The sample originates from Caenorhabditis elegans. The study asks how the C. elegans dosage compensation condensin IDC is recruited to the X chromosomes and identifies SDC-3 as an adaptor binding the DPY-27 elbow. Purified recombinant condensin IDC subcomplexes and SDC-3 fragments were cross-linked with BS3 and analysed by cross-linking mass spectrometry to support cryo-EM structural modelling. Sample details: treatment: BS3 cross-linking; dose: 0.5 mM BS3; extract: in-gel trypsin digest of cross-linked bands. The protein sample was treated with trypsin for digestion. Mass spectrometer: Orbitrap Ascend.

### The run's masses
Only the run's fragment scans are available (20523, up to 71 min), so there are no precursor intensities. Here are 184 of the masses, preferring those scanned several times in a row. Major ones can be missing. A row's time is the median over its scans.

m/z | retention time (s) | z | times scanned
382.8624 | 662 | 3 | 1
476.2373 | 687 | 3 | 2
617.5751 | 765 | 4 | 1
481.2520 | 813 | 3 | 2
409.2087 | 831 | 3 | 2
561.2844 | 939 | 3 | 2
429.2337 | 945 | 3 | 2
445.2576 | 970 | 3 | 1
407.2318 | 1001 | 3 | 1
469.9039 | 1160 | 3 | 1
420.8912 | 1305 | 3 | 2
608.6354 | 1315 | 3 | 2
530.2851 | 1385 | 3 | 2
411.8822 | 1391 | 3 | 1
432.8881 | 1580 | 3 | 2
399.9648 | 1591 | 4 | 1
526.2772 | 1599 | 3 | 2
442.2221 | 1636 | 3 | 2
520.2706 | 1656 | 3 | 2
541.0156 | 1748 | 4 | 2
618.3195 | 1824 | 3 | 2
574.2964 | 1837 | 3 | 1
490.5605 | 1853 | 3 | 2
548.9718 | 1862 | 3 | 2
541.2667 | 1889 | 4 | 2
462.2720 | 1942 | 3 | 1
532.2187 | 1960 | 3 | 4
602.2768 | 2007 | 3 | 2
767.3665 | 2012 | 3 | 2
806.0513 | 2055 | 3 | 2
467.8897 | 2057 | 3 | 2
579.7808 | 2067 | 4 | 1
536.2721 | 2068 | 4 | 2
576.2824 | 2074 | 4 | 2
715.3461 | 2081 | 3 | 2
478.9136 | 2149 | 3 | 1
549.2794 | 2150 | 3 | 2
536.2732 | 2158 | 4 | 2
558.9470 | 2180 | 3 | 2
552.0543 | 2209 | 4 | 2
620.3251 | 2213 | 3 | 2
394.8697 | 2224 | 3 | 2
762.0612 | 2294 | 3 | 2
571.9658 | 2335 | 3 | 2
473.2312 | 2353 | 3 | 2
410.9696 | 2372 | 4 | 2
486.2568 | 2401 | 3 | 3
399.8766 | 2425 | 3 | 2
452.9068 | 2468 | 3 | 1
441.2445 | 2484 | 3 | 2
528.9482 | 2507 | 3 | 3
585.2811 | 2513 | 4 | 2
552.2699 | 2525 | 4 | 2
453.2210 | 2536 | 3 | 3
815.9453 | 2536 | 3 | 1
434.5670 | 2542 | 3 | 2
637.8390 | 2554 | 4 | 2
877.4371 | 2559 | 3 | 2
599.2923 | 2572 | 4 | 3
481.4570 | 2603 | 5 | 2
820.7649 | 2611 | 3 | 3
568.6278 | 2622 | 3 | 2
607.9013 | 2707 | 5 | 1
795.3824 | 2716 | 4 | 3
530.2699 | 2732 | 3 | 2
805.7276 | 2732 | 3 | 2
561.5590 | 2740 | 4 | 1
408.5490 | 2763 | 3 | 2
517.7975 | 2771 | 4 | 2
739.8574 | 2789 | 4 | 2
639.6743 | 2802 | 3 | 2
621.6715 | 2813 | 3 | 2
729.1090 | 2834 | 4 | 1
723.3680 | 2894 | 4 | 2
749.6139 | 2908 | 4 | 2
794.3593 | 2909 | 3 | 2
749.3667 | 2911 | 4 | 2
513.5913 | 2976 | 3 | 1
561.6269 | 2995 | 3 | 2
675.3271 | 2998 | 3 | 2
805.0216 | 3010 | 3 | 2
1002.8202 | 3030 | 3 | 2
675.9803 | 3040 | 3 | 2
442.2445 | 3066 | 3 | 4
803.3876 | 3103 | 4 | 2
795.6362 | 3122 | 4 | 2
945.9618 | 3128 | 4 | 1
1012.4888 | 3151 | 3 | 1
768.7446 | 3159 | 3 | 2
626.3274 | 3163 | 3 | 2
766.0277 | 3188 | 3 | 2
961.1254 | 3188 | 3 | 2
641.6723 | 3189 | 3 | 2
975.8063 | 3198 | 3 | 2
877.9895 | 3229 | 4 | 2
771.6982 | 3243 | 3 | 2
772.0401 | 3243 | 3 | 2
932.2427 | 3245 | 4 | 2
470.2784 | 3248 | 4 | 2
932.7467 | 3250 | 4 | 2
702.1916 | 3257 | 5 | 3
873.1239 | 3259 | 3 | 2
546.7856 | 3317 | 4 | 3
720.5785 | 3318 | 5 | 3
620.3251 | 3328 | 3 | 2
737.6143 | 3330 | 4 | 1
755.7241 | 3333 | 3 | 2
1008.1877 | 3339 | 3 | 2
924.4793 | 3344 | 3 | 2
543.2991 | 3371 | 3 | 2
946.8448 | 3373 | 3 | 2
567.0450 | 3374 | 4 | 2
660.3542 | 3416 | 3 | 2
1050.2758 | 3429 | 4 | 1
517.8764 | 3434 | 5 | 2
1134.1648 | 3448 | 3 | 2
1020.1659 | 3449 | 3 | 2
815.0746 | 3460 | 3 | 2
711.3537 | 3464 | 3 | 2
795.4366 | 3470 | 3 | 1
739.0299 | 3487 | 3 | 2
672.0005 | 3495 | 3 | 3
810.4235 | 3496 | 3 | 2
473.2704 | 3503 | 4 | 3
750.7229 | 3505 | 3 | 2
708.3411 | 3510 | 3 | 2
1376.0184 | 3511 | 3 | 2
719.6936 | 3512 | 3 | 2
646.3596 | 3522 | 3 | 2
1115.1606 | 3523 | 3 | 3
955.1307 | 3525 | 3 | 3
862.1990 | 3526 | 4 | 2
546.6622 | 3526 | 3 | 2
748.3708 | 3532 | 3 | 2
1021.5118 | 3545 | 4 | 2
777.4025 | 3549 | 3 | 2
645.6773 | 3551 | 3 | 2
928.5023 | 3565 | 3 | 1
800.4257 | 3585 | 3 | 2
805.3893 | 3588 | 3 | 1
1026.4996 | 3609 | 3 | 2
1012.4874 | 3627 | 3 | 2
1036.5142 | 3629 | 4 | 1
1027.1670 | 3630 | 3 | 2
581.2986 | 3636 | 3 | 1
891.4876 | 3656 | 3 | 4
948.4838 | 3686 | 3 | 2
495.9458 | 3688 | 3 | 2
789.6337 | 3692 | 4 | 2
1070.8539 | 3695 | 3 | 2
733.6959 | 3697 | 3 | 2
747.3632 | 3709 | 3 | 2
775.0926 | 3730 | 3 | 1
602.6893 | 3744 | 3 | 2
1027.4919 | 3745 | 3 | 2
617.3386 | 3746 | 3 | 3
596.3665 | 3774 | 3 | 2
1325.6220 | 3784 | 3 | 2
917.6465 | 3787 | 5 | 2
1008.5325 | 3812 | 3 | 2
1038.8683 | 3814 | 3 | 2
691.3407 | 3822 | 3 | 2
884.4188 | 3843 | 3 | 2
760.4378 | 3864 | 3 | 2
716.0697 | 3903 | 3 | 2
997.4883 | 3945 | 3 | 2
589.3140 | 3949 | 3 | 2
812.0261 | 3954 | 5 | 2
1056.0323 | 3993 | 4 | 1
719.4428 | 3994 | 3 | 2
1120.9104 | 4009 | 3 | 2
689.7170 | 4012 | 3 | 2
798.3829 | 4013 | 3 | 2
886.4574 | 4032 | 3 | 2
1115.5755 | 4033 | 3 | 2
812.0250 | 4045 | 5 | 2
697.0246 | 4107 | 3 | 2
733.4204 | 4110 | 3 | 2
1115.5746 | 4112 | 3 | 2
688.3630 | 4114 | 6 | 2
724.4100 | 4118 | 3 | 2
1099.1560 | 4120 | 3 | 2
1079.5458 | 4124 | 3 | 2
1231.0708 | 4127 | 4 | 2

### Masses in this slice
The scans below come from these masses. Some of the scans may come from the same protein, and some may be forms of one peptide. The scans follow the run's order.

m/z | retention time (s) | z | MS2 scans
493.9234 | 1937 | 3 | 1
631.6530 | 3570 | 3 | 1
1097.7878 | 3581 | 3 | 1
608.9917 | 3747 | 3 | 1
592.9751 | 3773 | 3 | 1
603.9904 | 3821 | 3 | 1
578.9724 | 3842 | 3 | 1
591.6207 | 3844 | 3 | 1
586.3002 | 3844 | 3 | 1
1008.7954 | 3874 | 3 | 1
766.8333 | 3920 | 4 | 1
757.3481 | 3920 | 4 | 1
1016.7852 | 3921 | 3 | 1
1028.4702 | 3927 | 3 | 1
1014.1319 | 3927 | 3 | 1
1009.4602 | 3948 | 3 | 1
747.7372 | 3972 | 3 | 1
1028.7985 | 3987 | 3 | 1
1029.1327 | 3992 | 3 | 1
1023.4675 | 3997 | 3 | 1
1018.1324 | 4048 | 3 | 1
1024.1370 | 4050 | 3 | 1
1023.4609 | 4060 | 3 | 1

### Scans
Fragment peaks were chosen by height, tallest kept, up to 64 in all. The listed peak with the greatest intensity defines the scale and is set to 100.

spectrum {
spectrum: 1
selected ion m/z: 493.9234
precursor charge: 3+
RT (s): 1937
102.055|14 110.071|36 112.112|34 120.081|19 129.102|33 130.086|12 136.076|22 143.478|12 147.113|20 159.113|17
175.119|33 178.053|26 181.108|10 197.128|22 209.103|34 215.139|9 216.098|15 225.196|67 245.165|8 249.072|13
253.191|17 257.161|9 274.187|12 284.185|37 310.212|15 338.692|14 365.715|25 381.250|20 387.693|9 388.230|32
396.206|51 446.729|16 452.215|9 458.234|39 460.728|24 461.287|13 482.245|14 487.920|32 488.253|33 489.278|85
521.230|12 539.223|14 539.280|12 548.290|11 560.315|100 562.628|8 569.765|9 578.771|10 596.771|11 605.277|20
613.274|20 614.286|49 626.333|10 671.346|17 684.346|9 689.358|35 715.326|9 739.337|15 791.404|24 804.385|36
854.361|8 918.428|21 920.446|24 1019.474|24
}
Peak assignments: 175.119 [y1 +R] | 274.187 [y2 +V] | 388.230 [y3 +N] | 489.278 [y4 +T] | 560.315 [y5 +A] | 689.358 [y6 +E] | 804.385 [y7 +D] | 918.428 [y8 +N] | 1019.474 [y9 +T] | 578.771 [y10^2 +H] | 614.286 [y11^2 +A] | 253.191 [b2 +(+26)-LL] | 461.287 [b4 +AH] | 338.692 [b6^2 +TN] | 791.404 [b7 +D] | 396.206 [b7^2] | 920.446 [b8 +E] | 460.728 [b8^2] | 257.161 [y2-NH3] | 671.346 [y6-H2O] | 569.765 [y10-H2O^2] | 387.693 [b7-NH3^2] | 452.215 [b8-NH3^2] | 112.112 [a1] | 225.196 [a2] | 487.920 [precursor-H2O^3] | 488.253 [precursor-NH3^3] | 181.108 [int(AH-CO)] | 209.103 [int(AH)] | 216.098 [int(TN)] | 102.055 [immonium E] | 110.071 [immonium H]
ID: (+26)-LLAHTNDEATNVR
Posterior probability: 0.75
Also possible: none
Protein: Condensin complex subunit 1 (dpy-28, Q9U2M1), if the peptide is right

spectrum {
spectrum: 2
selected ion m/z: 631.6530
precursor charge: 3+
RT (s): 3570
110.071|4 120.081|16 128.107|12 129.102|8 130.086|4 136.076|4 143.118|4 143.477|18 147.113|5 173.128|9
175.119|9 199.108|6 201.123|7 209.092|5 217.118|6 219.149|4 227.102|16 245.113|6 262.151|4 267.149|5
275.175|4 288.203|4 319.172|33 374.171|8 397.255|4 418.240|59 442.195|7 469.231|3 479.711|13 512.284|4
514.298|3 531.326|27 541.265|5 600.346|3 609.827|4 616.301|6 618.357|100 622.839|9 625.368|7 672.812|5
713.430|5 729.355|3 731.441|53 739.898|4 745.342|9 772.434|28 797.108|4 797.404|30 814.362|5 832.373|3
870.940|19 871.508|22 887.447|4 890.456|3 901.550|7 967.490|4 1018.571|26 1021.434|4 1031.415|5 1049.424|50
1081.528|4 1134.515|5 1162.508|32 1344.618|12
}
Peak assignments: 175.119 [y1 +R] | 262.151 [y2 +S] | 319.172 [y3 +G] | 418.240 [y4 +V] | 531.326 [y5 +I] | 618.357 [y6 +S] | 731.441 [y7 +L] | 901.550 [y9 +GL] | 469.231 [b4] | 616.301 [b5 +F] | 745.342 [b6 +E] | 832.373 [b7 +S] | 1049.424 [b9 +C(cam)G] | 1162.508 [b10 +L] | 514.298 [y5-NH3] | 600.346 [y6-H2O] | 713.430 [y7-H2O] | 814.362 [b7-H2O] | 1031.415 [b9-H2O] | 1344.618 [b12-H2O] | 1021.434 [a9] | 1134.515 [a10] | 173.128 [int(LS-CO)] | 199.108 [int(PE-CO)] | 201.123 [int(LS)] | 209.092 [int(PE-H2O)] | 227.102 [int(PE)] | 120.081 [immonium F]
ID: IPEEFESC(cam)GLLSIVGSR
Posterior probability: 0.99
Also possible: none
Protein: Condensin complex subunit 1 (dpy-28, Q9U2M1)

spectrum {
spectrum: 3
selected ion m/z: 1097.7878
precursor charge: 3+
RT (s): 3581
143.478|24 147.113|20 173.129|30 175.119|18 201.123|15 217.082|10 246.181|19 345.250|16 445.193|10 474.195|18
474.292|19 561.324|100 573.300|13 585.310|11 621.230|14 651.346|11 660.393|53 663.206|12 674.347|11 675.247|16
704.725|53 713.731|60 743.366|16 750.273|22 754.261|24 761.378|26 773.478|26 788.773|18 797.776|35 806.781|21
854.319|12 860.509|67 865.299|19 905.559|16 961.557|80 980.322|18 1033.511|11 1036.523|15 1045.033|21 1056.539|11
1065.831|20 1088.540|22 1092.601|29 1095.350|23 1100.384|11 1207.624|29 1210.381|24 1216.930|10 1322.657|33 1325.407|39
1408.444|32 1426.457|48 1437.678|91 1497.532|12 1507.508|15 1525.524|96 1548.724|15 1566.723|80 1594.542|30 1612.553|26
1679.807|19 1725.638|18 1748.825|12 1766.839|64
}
Peak assignments: 147.113 [y1 +K] | 246.181 [y2 +V] | 345.250 [y3 +V] | 173.129 [y3^2] | 474.292 [y4 +E] | 561.324 [y5 +S] | 660.393 [y6 +V] | 773.478 [y7 +L] | 860.509 [y8 +S] | 961.557 [y9 +T] | 1092.601 [y10 +M] | 1207.624 [y11 +D] | 1322.657 [y12 +D] | 1437.678 [y13 +D] | 1566.723 [y14 +E] | 1679.807 [y15 +L] | 1766.839 [y16 +S] | 474.195 [b4] | 621.230 [b5 +M(ox)] | 750.273 [b6 +E] | 865.299 [b7 +D] | 980.322 [b8 +D] | 1095.350 [b9 +D] | 1210.381 [b10 +D] | 1325.407 [b11 +D] | 663.206 [b11^2] | 1426.457 [b12 +T] | 713.731 [b12^2] | 1525.524 [b13 +V] | 1612.553 [b14 +S] | 806.781 [b14^2] | 1725.638 [b15 +L] | 1100.384 [b19^2] | 1748.825 [y16-H2O] | 1408.444 [b12-H2O] | 704.725 [b12-H2O^2] | 1507.508 [b13-H2O] | 754.261 [b13-H2O^2] | 1594.542 [b14-H2O] | 797.776 [b14-H2O^2] | 854.319 [b15-H2O^2] | 1497.532 [a13] | 201.123 [int(TV)] | 217.082 [int(DT)] | 445.193 [int(SLED)]
ID: RSDDM(ox)EDDDDDTVSLEDDDMTSLVSEVVK
Posterior probability: 0.99
Also possible: none
Protein: Condensin complex subunit 1 (dpy-28, Q9U2M1)

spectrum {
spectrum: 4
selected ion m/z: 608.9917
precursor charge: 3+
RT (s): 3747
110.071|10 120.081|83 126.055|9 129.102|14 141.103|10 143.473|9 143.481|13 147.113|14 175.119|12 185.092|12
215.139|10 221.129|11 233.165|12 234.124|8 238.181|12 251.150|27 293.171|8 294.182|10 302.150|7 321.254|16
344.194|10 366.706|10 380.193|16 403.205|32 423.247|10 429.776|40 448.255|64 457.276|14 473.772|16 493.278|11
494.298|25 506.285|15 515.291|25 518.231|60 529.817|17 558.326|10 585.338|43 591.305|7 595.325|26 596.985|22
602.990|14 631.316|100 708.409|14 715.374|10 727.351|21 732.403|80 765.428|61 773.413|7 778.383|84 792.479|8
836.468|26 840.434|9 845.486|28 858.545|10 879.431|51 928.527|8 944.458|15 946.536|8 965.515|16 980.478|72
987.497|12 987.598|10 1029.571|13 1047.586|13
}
Peak assignments: 175.119 [y1 +R] | 403.205 [y3 +NN] | 518.231 [y4 +D] | 631.316 [y5 +L] | 778.383 [y6 +F] | 879.431 [y7 +T] | 980.478 [y8 +T] | 344.194 [b3 +K(cam)SA] | 457.276 [b4 +I] | 585.338 [b5 +Q] | 293.171 [b5^2] | 732.403 [b6 +F] | 366.706 [b6^2] | 845.486 [b7 +L] | 423.247 [b7^2] | 946.536 [b8 +T] | 473.772 [b8^2] | 1047.586 [b9 +T] | 715.374 [b6-NH3] | 928.527 [b8-H2O] | 1029.571 [b9-H2O] | 515.291 [b9-H2O^2] | 602.990 [precursor-H2O^3] | 215.139 [int(LT)] | 120.081 [immonium F]
ID: K(cam)SAIQFLTTFLDNNR
Posterior probability: 0.40
Also possible: none
Protein: Condensin complex subunit 1 (dpy-28, Q9U2M1), if the peptide is right

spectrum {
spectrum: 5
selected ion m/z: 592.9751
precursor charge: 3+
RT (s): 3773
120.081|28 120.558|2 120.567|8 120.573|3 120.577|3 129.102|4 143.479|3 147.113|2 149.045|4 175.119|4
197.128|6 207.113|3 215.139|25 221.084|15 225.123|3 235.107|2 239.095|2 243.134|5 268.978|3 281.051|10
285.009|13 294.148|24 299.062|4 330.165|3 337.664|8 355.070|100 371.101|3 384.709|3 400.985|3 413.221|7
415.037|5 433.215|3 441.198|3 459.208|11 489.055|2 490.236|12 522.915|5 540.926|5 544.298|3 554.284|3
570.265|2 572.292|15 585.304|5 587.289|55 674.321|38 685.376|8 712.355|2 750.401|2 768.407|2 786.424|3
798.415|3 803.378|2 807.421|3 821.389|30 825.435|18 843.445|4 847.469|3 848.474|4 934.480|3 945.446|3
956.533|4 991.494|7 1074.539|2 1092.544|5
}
Peak assignments: 175.119 [y1 +R] | 433.215 [y4 +SGN] | 490.236 [y5 +G] | 587.289 [y6 +P] | 294.148 [y6^2] | 674.321 [y7 +S] | 337.664 [y7^2] | 821.389 [y8 +F] | 934.480 [y9 +L] | 991.494 [y10 +G] | 1092.544 [y11 +T] | 243.134 [b2 +(ac)-SI] | 459.208 [b4 +TD] | 572.292 [b5 +I] | 685.376 [b6 +L] | 786.424 [b7 +T] | 843.445 [b8 +G] | 956.533 [b9 +L] | 570.265 [y6-NH3] | 803.378 [y8-H2O] | 1074.539 [y11-H2O] | 225.123 [b2-H2O] | 441.198 [b4-H2O] | 554.284 [b5-H2O] | 768.407 [b7-H2O] | 825.435 [b8-H2O] | 215.139 [a2] | 544.298 [a5] | 207.113 [int(FS-CO)] | 235.107 [int(FS)] | 330.165 [int(ITD)] | 120.081 [immonium F]
ID: (ac)-SITDILTGLFSPGSGNR
Posterior probability: 0.85
Also possible: none
Protein: Condensin complex subunit 1 (dpy-28, Q9U2M1)

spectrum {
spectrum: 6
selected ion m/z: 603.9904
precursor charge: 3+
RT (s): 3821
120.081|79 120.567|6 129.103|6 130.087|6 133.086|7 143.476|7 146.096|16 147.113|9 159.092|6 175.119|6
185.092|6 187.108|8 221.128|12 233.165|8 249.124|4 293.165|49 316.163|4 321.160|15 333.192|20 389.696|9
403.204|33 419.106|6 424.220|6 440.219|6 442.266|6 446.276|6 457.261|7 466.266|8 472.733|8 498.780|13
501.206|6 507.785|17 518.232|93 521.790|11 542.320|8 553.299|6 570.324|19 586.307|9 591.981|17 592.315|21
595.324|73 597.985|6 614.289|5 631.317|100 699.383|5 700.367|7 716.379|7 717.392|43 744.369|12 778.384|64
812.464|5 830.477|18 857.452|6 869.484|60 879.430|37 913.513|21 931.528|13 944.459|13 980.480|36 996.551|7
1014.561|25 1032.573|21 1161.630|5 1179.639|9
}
Peak assignments: none
ID: none found

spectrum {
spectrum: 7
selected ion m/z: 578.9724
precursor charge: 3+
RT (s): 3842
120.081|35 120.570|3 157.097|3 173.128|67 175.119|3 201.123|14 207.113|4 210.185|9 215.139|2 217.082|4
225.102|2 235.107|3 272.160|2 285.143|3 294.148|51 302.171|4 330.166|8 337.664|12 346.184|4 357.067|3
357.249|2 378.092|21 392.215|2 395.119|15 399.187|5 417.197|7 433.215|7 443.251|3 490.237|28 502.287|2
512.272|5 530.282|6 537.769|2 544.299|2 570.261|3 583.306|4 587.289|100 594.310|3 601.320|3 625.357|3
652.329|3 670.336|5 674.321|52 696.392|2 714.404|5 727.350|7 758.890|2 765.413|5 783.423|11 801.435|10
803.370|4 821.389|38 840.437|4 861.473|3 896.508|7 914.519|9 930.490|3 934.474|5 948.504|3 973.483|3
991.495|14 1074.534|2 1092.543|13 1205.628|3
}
Compared with scan 5, this peptide measures about 42.01 Da lighter. Shared peaks include that scan's y6, y6^2, y7, y7^2, y8, y9, y10 and y11. Moved by the same mass: that scan's b2 to 201.123, b4 to 417.197, b5 to 530.282, b8 to 801.435, b9 to 914.519.
Peak assignments: 175.119 [y1 +R] | 346.184 [y3 +GN] | 433.215 [y4 +S] | 490.237 [y5 +G] | 587.289 [y6 +P] | 294.148 [y6^2] | 674.321 [y7 +S] | 337.664 [y7^2] | 821.389 [y8 +F] | 934.474 [y9 +L] | 991.495 [y10 +G] | 1092.543 [y11 +T] | 1205.628 [y12 +L] | 201.123 [b2 +SI] | 302.171 [b3 +T] | 417.197 [b4 +D] | 530.282 [b5 +I] | 801.435 [b8 +LTG] | 914.519 [b9 +L] | 570.261 [y6-NH3] | 285.143 [y6-H2O^2] | 973.483 [y10-H2O] | 1074.534 [y11-H2O] | 537.769 [y11-H2O^2] | 594.310 [y12-H2O^2] | 758.890 [y15-H2O^2] | 399.187 [b4-H2O] | 512.272 [b5-H2O] | 625.357 [b6-H2O] | 783.423 [b8-H2O] | 896.508 [b9-H2O] | 173.128 [a2] | 502.287 [a5] | 207.113 [int(FS-CO)] | 215.139 [int(IT)] | 217.082 [int(TD)] | 235.107 [int(FS)] | 272.160 [int(LTG)] | 330.166 [int(ITD)] | 443.251 [int(ITDI)] | 120.081 [immonium F]
ID: SITDILTGLFSPGSGNR
Posterior probability: 0.99
Also possible: none
Protein: Condensin complex subunit 1 (dpy-28, Q9U2M1)

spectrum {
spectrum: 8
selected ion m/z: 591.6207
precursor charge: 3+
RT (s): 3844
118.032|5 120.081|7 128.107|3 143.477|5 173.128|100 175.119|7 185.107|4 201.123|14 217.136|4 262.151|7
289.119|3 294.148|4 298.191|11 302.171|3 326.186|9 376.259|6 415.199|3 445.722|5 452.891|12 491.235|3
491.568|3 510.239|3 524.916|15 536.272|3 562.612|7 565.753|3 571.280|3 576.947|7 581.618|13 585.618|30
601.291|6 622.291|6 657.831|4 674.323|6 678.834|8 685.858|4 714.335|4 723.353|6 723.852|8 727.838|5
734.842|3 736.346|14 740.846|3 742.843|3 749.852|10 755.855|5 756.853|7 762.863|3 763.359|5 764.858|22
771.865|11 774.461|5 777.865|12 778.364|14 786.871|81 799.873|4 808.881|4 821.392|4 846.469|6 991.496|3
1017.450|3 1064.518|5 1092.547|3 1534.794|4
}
Peak assignments: none
ID: unknown

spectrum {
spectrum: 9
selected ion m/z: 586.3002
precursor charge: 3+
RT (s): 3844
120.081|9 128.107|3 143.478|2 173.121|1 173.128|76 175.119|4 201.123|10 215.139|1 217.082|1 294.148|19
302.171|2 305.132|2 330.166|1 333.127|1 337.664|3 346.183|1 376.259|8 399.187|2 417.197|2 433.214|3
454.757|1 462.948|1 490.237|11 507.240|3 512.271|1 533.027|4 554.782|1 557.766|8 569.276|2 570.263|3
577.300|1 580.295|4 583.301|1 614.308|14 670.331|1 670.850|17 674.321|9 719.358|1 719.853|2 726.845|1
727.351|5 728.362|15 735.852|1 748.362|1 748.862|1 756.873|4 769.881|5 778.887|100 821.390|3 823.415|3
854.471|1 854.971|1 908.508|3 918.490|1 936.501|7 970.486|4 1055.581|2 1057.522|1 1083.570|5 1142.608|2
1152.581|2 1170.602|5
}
Peak assignments: none
ID: no confident match

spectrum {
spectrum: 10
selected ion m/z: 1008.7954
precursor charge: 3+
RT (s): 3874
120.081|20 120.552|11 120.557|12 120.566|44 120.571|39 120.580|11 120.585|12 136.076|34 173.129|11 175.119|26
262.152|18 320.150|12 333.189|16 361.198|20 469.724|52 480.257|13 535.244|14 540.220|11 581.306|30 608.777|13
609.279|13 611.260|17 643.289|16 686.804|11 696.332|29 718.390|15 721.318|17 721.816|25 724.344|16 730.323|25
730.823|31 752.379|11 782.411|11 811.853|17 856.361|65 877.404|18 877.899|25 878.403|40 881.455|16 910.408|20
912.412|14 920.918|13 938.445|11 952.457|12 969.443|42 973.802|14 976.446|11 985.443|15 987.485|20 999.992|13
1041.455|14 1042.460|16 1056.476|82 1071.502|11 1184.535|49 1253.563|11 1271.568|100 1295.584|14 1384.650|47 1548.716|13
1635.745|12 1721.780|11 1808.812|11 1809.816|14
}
Peak assignments: 175.119 [y1 +R] | 262.152 [y2 +S] | 333.189 [y3 +A] | 480.257 [y4 +F] | 581.306 [y5 +T] | 696.332 [y6 +D] | 856.361 [y7 +C(cam)] | 969.443 [y8 +L] | 1056.476 [y9 +S] | 1184.535 [y10 +Q] | 1271.568 [y11 +S] | 1384.650 [y12 +L] | 1721.780 [y15 +SSY] | 1808.812 [y16 +S] | 320.150 [b6^2] | 752.379 [b7 +L] | 938.445 [b9 +AD] | 469.724 [b9^2] | 535.244 [b10^2 +M] | 608.777 [b11^2 +F] | 877.404 [b16^2] | 920.918 [b17^2 +S] | 1253.563 [y11-H2O] | 643.289 [b12-H2O^2] | 686.804 [b13-H2O^2] | 730.323 [b14-H2O^2] | 811.853 [b15-H2O^2] | 120.081 [immonium F] | 136.076 [immonium Y] | 609.279 [b11^2 13C] | 730.823 [b14-H2O^2 13C] | 877.899 [b16^2 13C] | 878.403 [b16^2 13C2] | 1809.816 [y16 13C]
ID: M(ox)ST(-h2o)LHALADMFSSSYLSQSLC(cam)DTFASR
Posterior probability: 0.45
Also possible: M(ox)S(-h2o)TLHALADMFSSSYLSQSLC(cam)DTFASR - 0.35
Protein: Condensin complex subunit 1 (dpy-28, Q9U2M1)

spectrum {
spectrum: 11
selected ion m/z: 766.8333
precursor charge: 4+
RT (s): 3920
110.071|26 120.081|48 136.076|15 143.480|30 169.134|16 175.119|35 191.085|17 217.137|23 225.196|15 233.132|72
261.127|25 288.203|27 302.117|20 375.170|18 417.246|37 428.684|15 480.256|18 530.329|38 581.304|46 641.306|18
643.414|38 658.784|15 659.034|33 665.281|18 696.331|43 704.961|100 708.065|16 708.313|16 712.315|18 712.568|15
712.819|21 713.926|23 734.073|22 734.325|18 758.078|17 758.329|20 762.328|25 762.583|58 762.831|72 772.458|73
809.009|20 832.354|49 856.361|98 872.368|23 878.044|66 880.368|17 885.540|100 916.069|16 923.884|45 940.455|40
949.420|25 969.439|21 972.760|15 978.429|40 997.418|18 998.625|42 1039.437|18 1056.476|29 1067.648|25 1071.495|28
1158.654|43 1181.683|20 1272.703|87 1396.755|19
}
Peak assignments: none
ID: none found

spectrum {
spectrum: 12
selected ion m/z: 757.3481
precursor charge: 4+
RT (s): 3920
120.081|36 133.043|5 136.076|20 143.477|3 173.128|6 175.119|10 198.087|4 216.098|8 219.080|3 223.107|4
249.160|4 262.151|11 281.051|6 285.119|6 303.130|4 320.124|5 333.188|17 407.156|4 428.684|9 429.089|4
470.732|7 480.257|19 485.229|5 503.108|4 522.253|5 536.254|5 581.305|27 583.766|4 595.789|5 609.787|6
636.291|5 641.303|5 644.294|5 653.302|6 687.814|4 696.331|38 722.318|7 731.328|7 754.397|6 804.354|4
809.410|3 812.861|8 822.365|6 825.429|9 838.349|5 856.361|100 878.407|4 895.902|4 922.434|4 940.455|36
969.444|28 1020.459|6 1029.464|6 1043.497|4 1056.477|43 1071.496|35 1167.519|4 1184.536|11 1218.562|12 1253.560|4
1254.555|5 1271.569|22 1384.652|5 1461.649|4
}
Peak assignments: 175.119 [y1 +R] | 262.151 [y2 +S] | 333.188 [y3 +A] | 480.257 [y4 +F] | 581.305 [y5 +T] | 696.331 [y6 +D] | 856.361 [y7 +C(cam)] | 428.684 [y7^2] | 969.444 [y8 +L] | 485.229 [y8^2] | 1056.477 [y9 +S] | 1184.536 [y10 +Q] | 1271.569 [y11 +S] | 636.291 [y11^2] | 1384.652 [y12 +L] | 219.080 [b2 +MS] | 320.124 [b3 +T] | 641.303 [b6 +LHA] | 754.397 [b7 +L] | 825.429 [b8 +A] | 940.455 [b9 +D] | 470.732 [b9^2] | 1071.496 [b10 +M] | 536.254 [b10^2] | 1218.562 [b11 +F] | 609.787 [b11^2] | 653.302 [b12^2 +S] | 878.407 [b16^2] | 1029.464 [b19^2 +SQS] | 838.349 [y7-H2O] | 1167.519 [y10-NH3] | 583.766 [y10-H2O^2] | 1253.560 [y11-H2O] | 895.902 [y16-H2O^2] | 644.294 [b12-H2O^2] | 687.814 [b13-H2O^2] | 1461.649 [b14-H2O] | 731.328 [b14-H2O^2] | 812.861 [b15-H2O^2] | 1020.459 [b19-H2O^2] | 1043.497 [a10] | 198.087 [int(SQ-H2O)] | 216.098 [int(SQ)] | 285.119 [int(SQS-H2O)] | 303.130 [int(SQS)] | 120.081 [immonium F] | 133.043 [immonium C(cam)] | 136.076 [immonium Y] | 1254.555 [y11-H2O 13C]
ID: MSTLHALADMFSSSYLSQSLC(cam)DTFASR
Posterior probability: 0.99
Also possible: none
Protein: Condensin complex subunit 1 (dpy-28, Q9U2M1)

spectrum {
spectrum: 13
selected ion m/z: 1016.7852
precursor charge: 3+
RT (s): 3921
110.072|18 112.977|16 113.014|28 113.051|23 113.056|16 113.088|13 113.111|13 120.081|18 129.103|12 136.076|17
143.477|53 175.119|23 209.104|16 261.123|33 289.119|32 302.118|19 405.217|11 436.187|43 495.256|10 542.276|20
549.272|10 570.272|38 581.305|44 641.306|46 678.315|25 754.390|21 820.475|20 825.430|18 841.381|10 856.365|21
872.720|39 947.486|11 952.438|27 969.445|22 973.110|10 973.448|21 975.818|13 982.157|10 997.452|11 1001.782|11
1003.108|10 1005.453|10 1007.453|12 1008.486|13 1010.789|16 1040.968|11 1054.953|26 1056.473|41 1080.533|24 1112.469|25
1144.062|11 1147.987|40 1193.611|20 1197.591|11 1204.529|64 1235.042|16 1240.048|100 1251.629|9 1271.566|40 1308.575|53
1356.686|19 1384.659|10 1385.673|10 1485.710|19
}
Peak assignments: 175.119 [y1 +R] | 581.305 [y5] | 856.365 [y7 +C(cam)D] | 969.445 [y8 +L] | 1056.473 [y9 +S] | 1271.566 [y11 +SQ] | 1384.659 [y12 +L] | 1112.469 [y19^2] | 1147.987 [y20^2 +A] | 1204.529 [y21^2 +L] | 1240.048 [y22^2 +A] | 1308.575 [y23^2 +H] | 973.110 [y26^3 +STL] | 570.272 [b5] | 641.306 [b6 +A] | 754.390 [b7 +L] | 825.430 [b8 +A] | 678.315 [y6-H2O] | 302.118 [b3-H2O] | 542.276 [a5] | 1010.789 [precursor-H2O^3] | 209.104 [int(HA)] | 110.072 [immonium H] | 120.081 [immonium F] | 136.076 [immonium Y] | 973.448 [y26^3 13C] | 1385.673 [y12 13C]
ID: MSTLHALADMFSSSYLSQSLC(cam)DTFASR plus a sodium ion in place of a proton (+21.982 Da), site not determined
Posterior probability: 0.40
Also possible: none
Protein: Condensin complex subunit 1 (dpy-28, Q9U2M1), if the peptide is right

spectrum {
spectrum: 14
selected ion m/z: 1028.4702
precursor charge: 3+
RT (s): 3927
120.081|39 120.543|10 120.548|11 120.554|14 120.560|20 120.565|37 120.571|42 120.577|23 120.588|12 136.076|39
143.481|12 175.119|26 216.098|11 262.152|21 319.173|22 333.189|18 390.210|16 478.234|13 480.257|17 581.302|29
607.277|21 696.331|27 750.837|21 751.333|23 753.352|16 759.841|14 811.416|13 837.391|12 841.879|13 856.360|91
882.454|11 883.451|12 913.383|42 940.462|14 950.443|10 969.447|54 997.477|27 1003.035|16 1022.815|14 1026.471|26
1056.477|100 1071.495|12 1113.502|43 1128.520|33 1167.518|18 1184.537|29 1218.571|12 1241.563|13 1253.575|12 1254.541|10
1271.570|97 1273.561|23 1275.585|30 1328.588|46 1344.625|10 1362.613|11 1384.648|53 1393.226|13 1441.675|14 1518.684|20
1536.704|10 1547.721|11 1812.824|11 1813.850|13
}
Against scan 12, this peptide measures about 57.03 Da heavier. The peaks in common include scan 12's y5, y6, y7, y8, y9, y10, y11 and y12. Shifted by that mass: that scan's b7 to 811.416, b8 to 882.454, b9 to 997.477, b10 to 1128.520, b11 to 1275.585.
Peak assignments: 175.119 [y1 +R] | 262.152 [y2 +S] | 333.189 [y3 +A] | 480.257 [y4 +F] | 581.302 [y5 +T] | 696.331 [y6 +D] | 856.360 [y7 +C(cam)] | 969.447 [y8 +L] | 1056.477 [y9 +S] | 1184.537 [y10 +Q] | 1271.570 [y11 +S] | 1384.648 [y12 +L] | 1547.721 [y13 +Y] | 811.416 [b7] | 882.454 [b8 +A] | 997.477 [b9 +D] | 1128.520 [b10 +M] | 1275.585 [b11 +F] | 1362.613 [b12 +S] | 1536.704 [b14 +SS] | 1812.824 [b16 +YL] | 950.443 [b17^2 +S] | 1167.518 [y10-NH3] | 1253.575 [y11-H2O] | 1254.541 [y11-NH3] | 1344.625 [b12-H2O] | 1518.684 [b14-H2O] | 759.841 [b14-H2O^2] | 216.098 [int(SQ)] | 120.081 [immonium F] | 136.076 [immonium Y] | 883.451 [b8 13C]
ID: MSTLH(cam)ALADMFSSSYLSQSLC(cam)DTFASR
Posterior probability: 0.60
Also possible: none
Protein: Condensin complex subunit 1 (dpy-28, Q9U2M1), if the peptide is right

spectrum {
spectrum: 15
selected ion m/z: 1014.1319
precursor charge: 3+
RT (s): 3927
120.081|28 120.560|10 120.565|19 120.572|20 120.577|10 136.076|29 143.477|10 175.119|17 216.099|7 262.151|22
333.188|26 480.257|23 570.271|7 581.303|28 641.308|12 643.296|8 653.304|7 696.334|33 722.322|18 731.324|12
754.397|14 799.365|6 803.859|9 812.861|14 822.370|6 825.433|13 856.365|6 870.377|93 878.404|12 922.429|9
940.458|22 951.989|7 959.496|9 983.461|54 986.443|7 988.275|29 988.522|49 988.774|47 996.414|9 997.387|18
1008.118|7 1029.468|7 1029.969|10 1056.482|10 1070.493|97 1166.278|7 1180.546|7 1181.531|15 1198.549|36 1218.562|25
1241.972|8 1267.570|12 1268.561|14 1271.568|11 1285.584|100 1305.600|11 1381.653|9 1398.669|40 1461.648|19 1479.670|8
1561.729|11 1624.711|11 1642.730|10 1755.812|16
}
Against scan 12, this peptide measures about 14.01 Da heavier. Recurring here: scan 12's b16^2, b19^2, y1, y2, y3, y4, y5 and y6. Moved by the same mass: that scan's y7 to 870.377, y8 to 983.461, y9 to 1070.493, y10 to 1198.549, y11 to 1285.584.
Peak assignments: 175.119 [y1 +R] | 262.151 [y2 +S] | 333.188 [y3 +A] | 480.257 [y4 +F] | 581.303 [y5 +T] | 696.334 [y6 +D] | 870.377 [y7 +C(pam)] | 983.461 [y8 +L] | 1070.493 [y9 +S] | 1198.549 [y10 +Q] | 1285.584 [y11 +S] | 643.296 [y11^2] | 1398.669 [y12 +L] | 1561.729 [y13 +Y] | 570.271 [b5] | 641.308 [b6 +A] | 754.397 [b7 +L] | 825.433 [b8 +A] | 940.458 [b9 +D] | 1218.562 [b11 +MF] | 1305.600 [b12 +S] | 653.304 [b12^2] | 1479.670 [b14 +SS] | 1642.730 [b15 +Y] | 1755.812 [b16 +L] | 878.404 [b16^2] | 1029.468 [b19^2 +SQS] | 1180.546 [y10-H2O] | 1181.531 [y10-NH3] | 1267.570 [y11-H2O] | 1268.561 [y11-NH3] | 1381.653 [y12-NH3] | 1461.648 [b14-H2O] | 731.324 [b14-H2O^2] | 1624.711 [b15-H2O] | 812.861 [b15-H2O^2] | 1008.118 [precursor-H2O^3] | 216.099 [int(SQ)] | 120.081 [immonium F] | 136.076 [immonium Y] | 1029.969 [b19^2 13C]
ID: MSTLHALADMFSSSYLSQSLC(pam)DTFASR
Posterior probability: 0.90
Also possible: none
Protein: Condensin complex subunit 1 (dpy-28, Q9U2M1)

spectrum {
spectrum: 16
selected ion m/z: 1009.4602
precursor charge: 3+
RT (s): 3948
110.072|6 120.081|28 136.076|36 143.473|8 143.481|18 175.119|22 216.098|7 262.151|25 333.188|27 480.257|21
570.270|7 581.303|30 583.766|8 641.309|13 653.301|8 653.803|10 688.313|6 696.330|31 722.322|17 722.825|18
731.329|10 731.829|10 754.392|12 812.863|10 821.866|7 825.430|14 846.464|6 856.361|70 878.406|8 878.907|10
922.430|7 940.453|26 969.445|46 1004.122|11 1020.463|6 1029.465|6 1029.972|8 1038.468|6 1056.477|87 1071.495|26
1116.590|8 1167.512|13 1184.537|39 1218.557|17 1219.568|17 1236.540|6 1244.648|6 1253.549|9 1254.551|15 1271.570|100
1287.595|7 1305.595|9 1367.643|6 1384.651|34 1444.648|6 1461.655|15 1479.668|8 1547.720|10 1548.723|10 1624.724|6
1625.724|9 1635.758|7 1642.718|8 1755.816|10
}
The same neutral mass as scan 12, at another charge and at about the same time. The peaks in common include that scan's y5, y6, y7, y8, y9, y10, y11 and y12.
Peak assignments: 175.119 [y1 +R] | 262.151 [y2 +S] | 333.188 [y3 +A] | 480.257 [y4 +F] | 581.303 [y5 +T] | 696.330 [y6 +D] | 856.361 [y7 +C(cam)] | 969.445 [y8 +L] | 1056.477 [y9 +S] | 1184.537 [y10 +Q] | 1271.570 [y11 +S] | 1384.651 [y12 +L] | 1547.720 [y13 +Y] | 570.270 [b5] | 641.309 [b6 +A] | 754.392 [b7 +L] | 825.430 [b8 +A] | 940.453 [b9 +D] | 1071.495 [b10 +M] | 1218.557 [b11 +F] | 1305.595 [b12 +S] | 653.301 [b12^2] | 1479.668 [b14 +SS] | 1642.718 [b15 +Y] | 821.866 [b15^2] | 1755.816 [b16 +L] | 878.406 [b16^2] | 1029.465 [b19^2 +SQS] | 1038.468 [y9-H2O] | 1167.512 [y10-NH3] | 583.766 [y10-H2O^2] | 1253.549 [y11-H2O] | 1254.551 [y11-NH3] | 1287.595 [b12-H2O] | 1461.655 [b14-H2O] | 731.329 [b14-H2O^2] | 1624.724 [b15-H2O] | 812.863 [b15-H2O^2] | 1020.463 [b19-H2O^2] | 216.098 [int(SQ)] | 110.072 [immonium H] | 120.081 [immonium F] | 136.076 [immonium Y] | 653.803 [b12^2 13C] | 731.829 [b14-H2O^2 13C] | 878.907 [b16^2 13C] | 1029.972 [b19^2 13C] | 1219.568 [b11 13C] | 1548.723 [y13 13C] | 1625.724 [b15-H2O 13C]
ID: MSTLHALADMFSSSYLSQSLC(cam)DTFASR
Posterior probability: 0.99
Also possible: none
Protein: Condensin complex subunit 1 (dpy-28, Q9U2M1)

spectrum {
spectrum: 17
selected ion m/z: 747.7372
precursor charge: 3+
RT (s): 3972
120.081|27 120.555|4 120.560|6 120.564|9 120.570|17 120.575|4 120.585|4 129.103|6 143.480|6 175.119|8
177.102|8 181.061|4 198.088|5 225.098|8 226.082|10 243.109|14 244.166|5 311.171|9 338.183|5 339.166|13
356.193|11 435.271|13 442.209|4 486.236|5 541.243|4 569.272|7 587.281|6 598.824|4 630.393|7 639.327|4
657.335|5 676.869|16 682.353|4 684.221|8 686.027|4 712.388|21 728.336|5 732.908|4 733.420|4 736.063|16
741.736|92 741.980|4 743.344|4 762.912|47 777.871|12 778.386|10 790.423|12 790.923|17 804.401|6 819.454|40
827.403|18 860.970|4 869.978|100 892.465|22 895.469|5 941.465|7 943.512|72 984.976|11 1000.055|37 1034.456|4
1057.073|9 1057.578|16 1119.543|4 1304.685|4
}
Peak assignments: 175.119 [y1 +R] | 435.271 [y3 +IF] | 941.465 [y7] | 598.824 [y9^2 +RV] | 676.869 [y11^2 +GV] | 712.388 [y12^2 +A] | 762.912 [y13^2 +T] | 819.454 [y14^2 +L] | 869.978 [y15^2 +T] | 943.512 [y16^2 +F] | 1000.055 [y17^2 +L] | 1057.073 [y18^2 +N] | 243.109 [b2 +QN] | 356.193 [b3 +L] | 860.970 [y15-H2O^2] | 225.098 [b2-H2O] | 226.082 [b2-NH3] | 338.183 [b3-H2O] | 339.166 [b3-NH3] | 486.236 [b4-NH3] | 587.281 [b5-NH3] | 741.736 [precursor-H2O^3] | 120.081 [immonium F] | 1057.578 [y18^2 13C]
ID: QNLFTLTAGVRVEVYDIFR
Posterior probability: 0.99
Also possible: none
Protein: Condensin complex subunit 1 (dpy-28, Q9U2M1)

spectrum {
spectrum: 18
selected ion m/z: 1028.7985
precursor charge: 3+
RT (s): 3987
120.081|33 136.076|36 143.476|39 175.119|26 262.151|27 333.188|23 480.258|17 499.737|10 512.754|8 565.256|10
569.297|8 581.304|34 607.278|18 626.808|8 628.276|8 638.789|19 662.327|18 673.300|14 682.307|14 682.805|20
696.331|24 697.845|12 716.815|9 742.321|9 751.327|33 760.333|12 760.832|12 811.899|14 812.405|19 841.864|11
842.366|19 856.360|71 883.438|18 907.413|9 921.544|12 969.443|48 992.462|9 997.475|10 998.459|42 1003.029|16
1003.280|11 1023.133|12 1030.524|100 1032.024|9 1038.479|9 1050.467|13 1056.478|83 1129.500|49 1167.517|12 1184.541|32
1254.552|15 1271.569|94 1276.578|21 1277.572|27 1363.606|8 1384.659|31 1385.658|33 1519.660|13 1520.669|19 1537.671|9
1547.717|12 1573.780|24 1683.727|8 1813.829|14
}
Peak assignments: none
ID: unknown

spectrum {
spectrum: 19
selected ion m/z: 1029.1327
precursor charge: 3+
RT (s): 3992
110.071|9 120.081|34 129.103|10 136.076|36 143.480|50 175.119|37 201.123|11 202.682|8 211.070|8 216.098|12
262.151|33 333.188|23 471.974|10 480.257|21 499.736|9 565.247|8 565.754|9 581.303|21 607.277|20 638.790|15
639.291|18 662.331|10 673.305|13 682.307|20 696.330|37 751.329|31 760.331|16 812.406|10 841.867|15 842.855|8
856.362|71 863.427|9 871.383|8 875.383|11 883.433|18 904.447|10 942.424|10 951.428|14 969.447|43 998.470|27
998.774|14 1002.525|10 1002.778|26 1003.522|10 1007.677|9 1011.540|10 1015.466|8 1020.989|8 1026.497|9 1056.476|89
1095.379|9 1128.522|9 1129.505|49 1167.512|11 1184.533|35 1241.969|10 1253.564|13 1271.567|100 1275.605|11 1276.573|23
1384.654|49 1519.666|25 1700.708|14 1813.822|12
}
Peak assignments: 175.119 [y1 +R] | 262.151 [y2 +S] | 333.188 [y3 +A] | 480.257 [y4 +F] | 581.303 [y5 +T] | 696.330 [y6 +D] | 856.362 [y7 +C(cam)] | 969.447 [y8 +L] | 1056.476 [y9 +S] | 1184.533 [y10 +Q] | 1271.567 [y11 +S] | 1384.654 [y12 +L] | 565.754 [b10^2] | 639.291 [b11^2 +F] | 951.428 [b17^2] | 1015.466 [b18^2 +Q] | 1167.512 [y10-NH3] | 1253.564 [y11-H2O] | 942.424 [b17-H2O^2] | 201.123 [int(LS)] | 216.098 [int(SQ)] | 110.071 [immonium H] | 120.081 [immonium F] | 136.076 [immonium Y]
ID: (carb)-M(ox)STLHALADMFSSSYLSQSLC(cam)DTFASR
Posterior probability: 0.35
Also possible: (carb)-MSTLHALADM(ox)FSSSYLSQSLC(cam)DTFASR - 0.10
Protein: Condensin complex subunit 1 (dpy-28, Q9U2M1), if the peptide is right

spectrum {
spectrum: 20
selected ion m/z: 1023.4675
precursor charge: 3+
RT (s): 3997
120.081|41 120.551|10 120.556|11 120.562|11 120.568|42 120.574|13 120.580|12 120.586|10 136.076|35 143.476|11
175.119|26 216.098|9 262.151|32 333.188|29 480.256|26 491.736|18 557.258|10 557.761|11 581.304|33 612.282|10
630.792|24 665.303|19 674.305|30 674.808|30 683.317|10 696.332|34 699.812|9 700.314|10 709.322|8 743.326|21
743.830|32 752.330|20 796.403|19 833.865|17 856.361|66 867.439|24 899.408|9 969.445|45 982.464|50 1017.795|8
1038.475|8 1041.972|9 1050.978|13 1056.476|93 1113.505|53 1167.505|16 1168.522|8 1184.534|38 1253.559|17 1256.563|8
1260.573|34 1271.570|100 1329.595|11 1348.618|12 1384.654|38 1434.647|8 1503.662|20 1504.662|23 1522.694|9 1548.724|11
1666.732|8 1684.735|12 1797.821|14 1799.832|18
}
Peak assignments: none
ID: no peptide assigned

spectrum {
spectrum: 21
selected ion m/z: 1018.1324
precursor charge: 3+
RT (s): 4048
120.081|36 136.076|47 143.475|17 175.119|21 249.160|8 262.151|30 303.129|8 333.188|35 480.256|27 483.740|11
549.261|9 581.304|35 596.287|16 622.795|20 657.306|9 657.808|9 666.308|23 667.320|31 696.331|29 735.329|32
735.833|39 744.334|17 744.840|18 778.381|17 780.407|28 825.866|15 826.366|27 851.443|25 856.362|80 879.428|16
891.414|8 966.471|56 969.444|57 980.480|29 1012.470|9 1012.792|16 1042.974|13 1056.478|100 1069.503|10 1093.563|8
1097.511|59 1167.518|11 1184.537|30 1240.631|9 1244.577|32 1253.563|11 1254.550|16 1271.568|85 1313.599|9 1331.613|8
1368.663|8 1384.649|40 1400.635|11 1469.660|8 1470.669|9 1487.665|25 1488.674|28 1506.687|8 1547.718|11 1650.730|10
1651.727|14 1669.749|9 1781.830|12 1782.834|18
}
Peak assignments: none
ID: no reliable match

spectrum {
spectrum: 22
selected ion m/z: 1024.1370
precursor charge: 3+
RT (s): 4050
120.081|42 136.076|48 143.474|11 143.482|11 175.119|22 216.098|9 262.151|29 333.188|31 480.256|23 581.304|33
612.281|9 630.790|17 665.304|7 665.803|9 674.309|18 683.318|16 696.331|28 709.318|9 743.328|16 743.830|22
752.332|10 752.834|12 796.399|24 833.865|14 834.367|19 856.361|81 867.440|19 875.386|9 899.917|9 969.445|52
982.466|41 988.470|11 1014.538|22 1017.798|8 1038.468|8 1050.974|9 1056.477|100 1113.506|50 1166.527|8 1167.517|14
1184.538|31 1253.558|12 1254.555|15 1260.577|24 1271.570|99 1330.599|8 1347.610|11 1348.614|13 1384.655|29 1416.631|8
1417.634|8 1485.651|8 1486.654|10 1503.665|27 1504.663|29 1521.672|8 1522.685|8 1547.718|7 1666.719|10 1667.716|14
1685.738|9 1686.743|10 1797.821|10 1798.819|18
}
Relative to scan 12, the neutral mass is about 44.03 Da heavier. The peaks in common include that scan's y5, y6, y7, y8, y9, y10, y11 and y12.
Peak assignments: 175.119 [y1 +R] | 262.151 [y2 +S] | 333.188 [y3 +A] | 480.256 [y4 +F] | 581.304 [y5 +T] | 696.331 [y6 +D] | 856.361 [y7 +C(cam)] | 969.445 [y8 +L] | 1056.477 [y9 +S] | 1184.538 [y10 +Q] | 1271.570 [y11 +S] | 1384.655 [y12 +L] | 1547.718 [y13 +Y] | 1686.743 [b15] | 1038.468 [y9-H2O] | 1166.527 [y10-H2O] | 1167.517 [y10-NH3] | 1253.558 [y11-H2O] | 216.098 [int(SQ)] | 120.081 [immonium F] | 136.076 [immonium Y] | 1254.555 [y11-H2O 13C]
ID: (me2)-M(ox)STLHALADMFSSSYLSQSLC(cam)DTFASR
Posterior probability: 0.60
Also possible: (me2)-MSTLHALADM(ox)FSSSYLSQSLC(cam)DTFASR - 0.30
Protein: Condensin complex subunit 1 (dpy-28, Q9U2M1)

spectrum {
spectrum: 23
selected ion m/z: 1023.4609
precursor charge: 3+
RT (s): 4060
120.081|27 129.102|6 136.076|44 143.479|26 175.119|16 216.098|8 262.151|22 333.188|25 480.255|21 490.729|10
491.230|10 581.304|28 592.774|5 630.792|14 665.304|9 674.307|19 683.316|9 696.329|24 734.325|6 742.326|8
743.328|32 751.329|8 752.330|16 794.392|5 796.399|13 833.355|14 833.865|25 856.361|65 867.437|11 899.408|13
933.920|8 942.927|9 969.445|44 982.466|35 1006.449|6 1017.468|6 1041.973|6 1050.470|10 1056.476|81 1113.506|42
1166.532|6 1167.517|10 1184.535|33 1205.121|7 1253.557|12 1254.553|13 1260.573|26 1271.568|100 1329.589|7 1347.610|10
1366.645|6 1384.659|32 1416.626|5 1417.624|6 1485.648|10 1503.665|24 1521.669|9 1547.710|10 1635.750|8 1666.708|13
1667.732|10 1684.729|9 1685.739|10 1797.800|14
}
Peak assignments: none
ID: unknown

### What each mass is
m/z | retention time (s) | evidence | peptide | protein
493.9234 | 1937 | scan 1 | (+26)-LLAHTNDEATNVR (uncertain) | dpy-28, if the peptide is right
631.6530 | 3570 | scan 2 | IPEEFESC(cam)GLLSIVGSR | dpy-28
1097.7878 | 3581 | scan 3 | RSDDM(ox)EDDDDDTVSLEDDDMTSLVSEVVK | dpy-28
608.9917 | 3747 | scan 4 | K(cam)SAIQFLTTFLDNNR (only a guess) | dpy-28, if the peptide is right
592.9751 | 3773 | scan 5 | (ac)-SITDILTGLFSPGSGNR | dpy-28
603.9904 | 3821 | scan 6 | unassigned | -
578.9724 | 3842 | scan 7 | SITDILTGLFSPGSGNR | dpy-28
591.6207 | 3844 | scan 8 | unassigned | -
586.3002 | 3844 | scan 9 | unassigned | -
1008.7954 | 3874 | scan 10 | M(ox)ST(-h2o)LHALADMFSSSYLSQSLC(cam)DTFASR (site uncertain) | dpy-28
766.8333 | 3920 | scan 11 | unassigned | -
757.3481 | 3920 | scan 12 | MSTLHALADMFSSSYLSQSLC(cam)DTFASR | dpy-28
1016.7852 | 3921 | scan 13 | MSTLHALADMFSSSYLSQSLC(cam)DTFASR, carrying a sodium ion in place of a proton (+21.982 Da) at an undetermined site (only a guess) | dpy-28, if the peptide is right
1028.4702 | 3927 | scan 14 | MSTLH(cam)ALADMFSSSYLSQSLC(cam)DTFASR (uncertain) | dpy-28, if the peptide is right
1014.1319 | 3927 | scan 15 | MSTLHALADMFSSSYLSQSLC(pam)DTFASR | dpy-28
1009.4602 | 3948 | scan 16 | MSTLHALADMFSSSYLSQSLC(cam)DTFASR | dpy-28
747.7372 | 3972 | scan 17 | QNLFTLTAGVRVEVYDIFR | dpy-28
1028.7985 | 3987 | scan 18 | unassigned | -
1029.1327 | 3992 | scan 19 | (carb)-M(ox)STLHALADMFSSSYLSQSLC(cam)DTFASR (only a guess) | dpy-28, if the peptide is right
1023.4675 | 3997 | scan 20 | unassigned | -
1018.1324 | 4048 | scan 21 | unassigned | -
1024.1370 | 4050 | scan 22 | (me2)-M(ox)STLHALADMFSSSYLSQSLC(cam)DTFASR (site uncertain) | dpy-28
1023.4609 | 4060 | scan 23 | unassigned | -

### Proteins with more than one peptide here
- Scans 2, 3, 5, 7, 10, 12, 15, 16, 17 and 22: 5 peptides of Condensin complex subunit 1 (dpy-28, Q9U2M1). These scans cover residues 396-422, 461-477, 542-560, 570-586 and 610-638 of its 1499 residues. Scans 1, 4, 13, 14 and 19 may belong here too.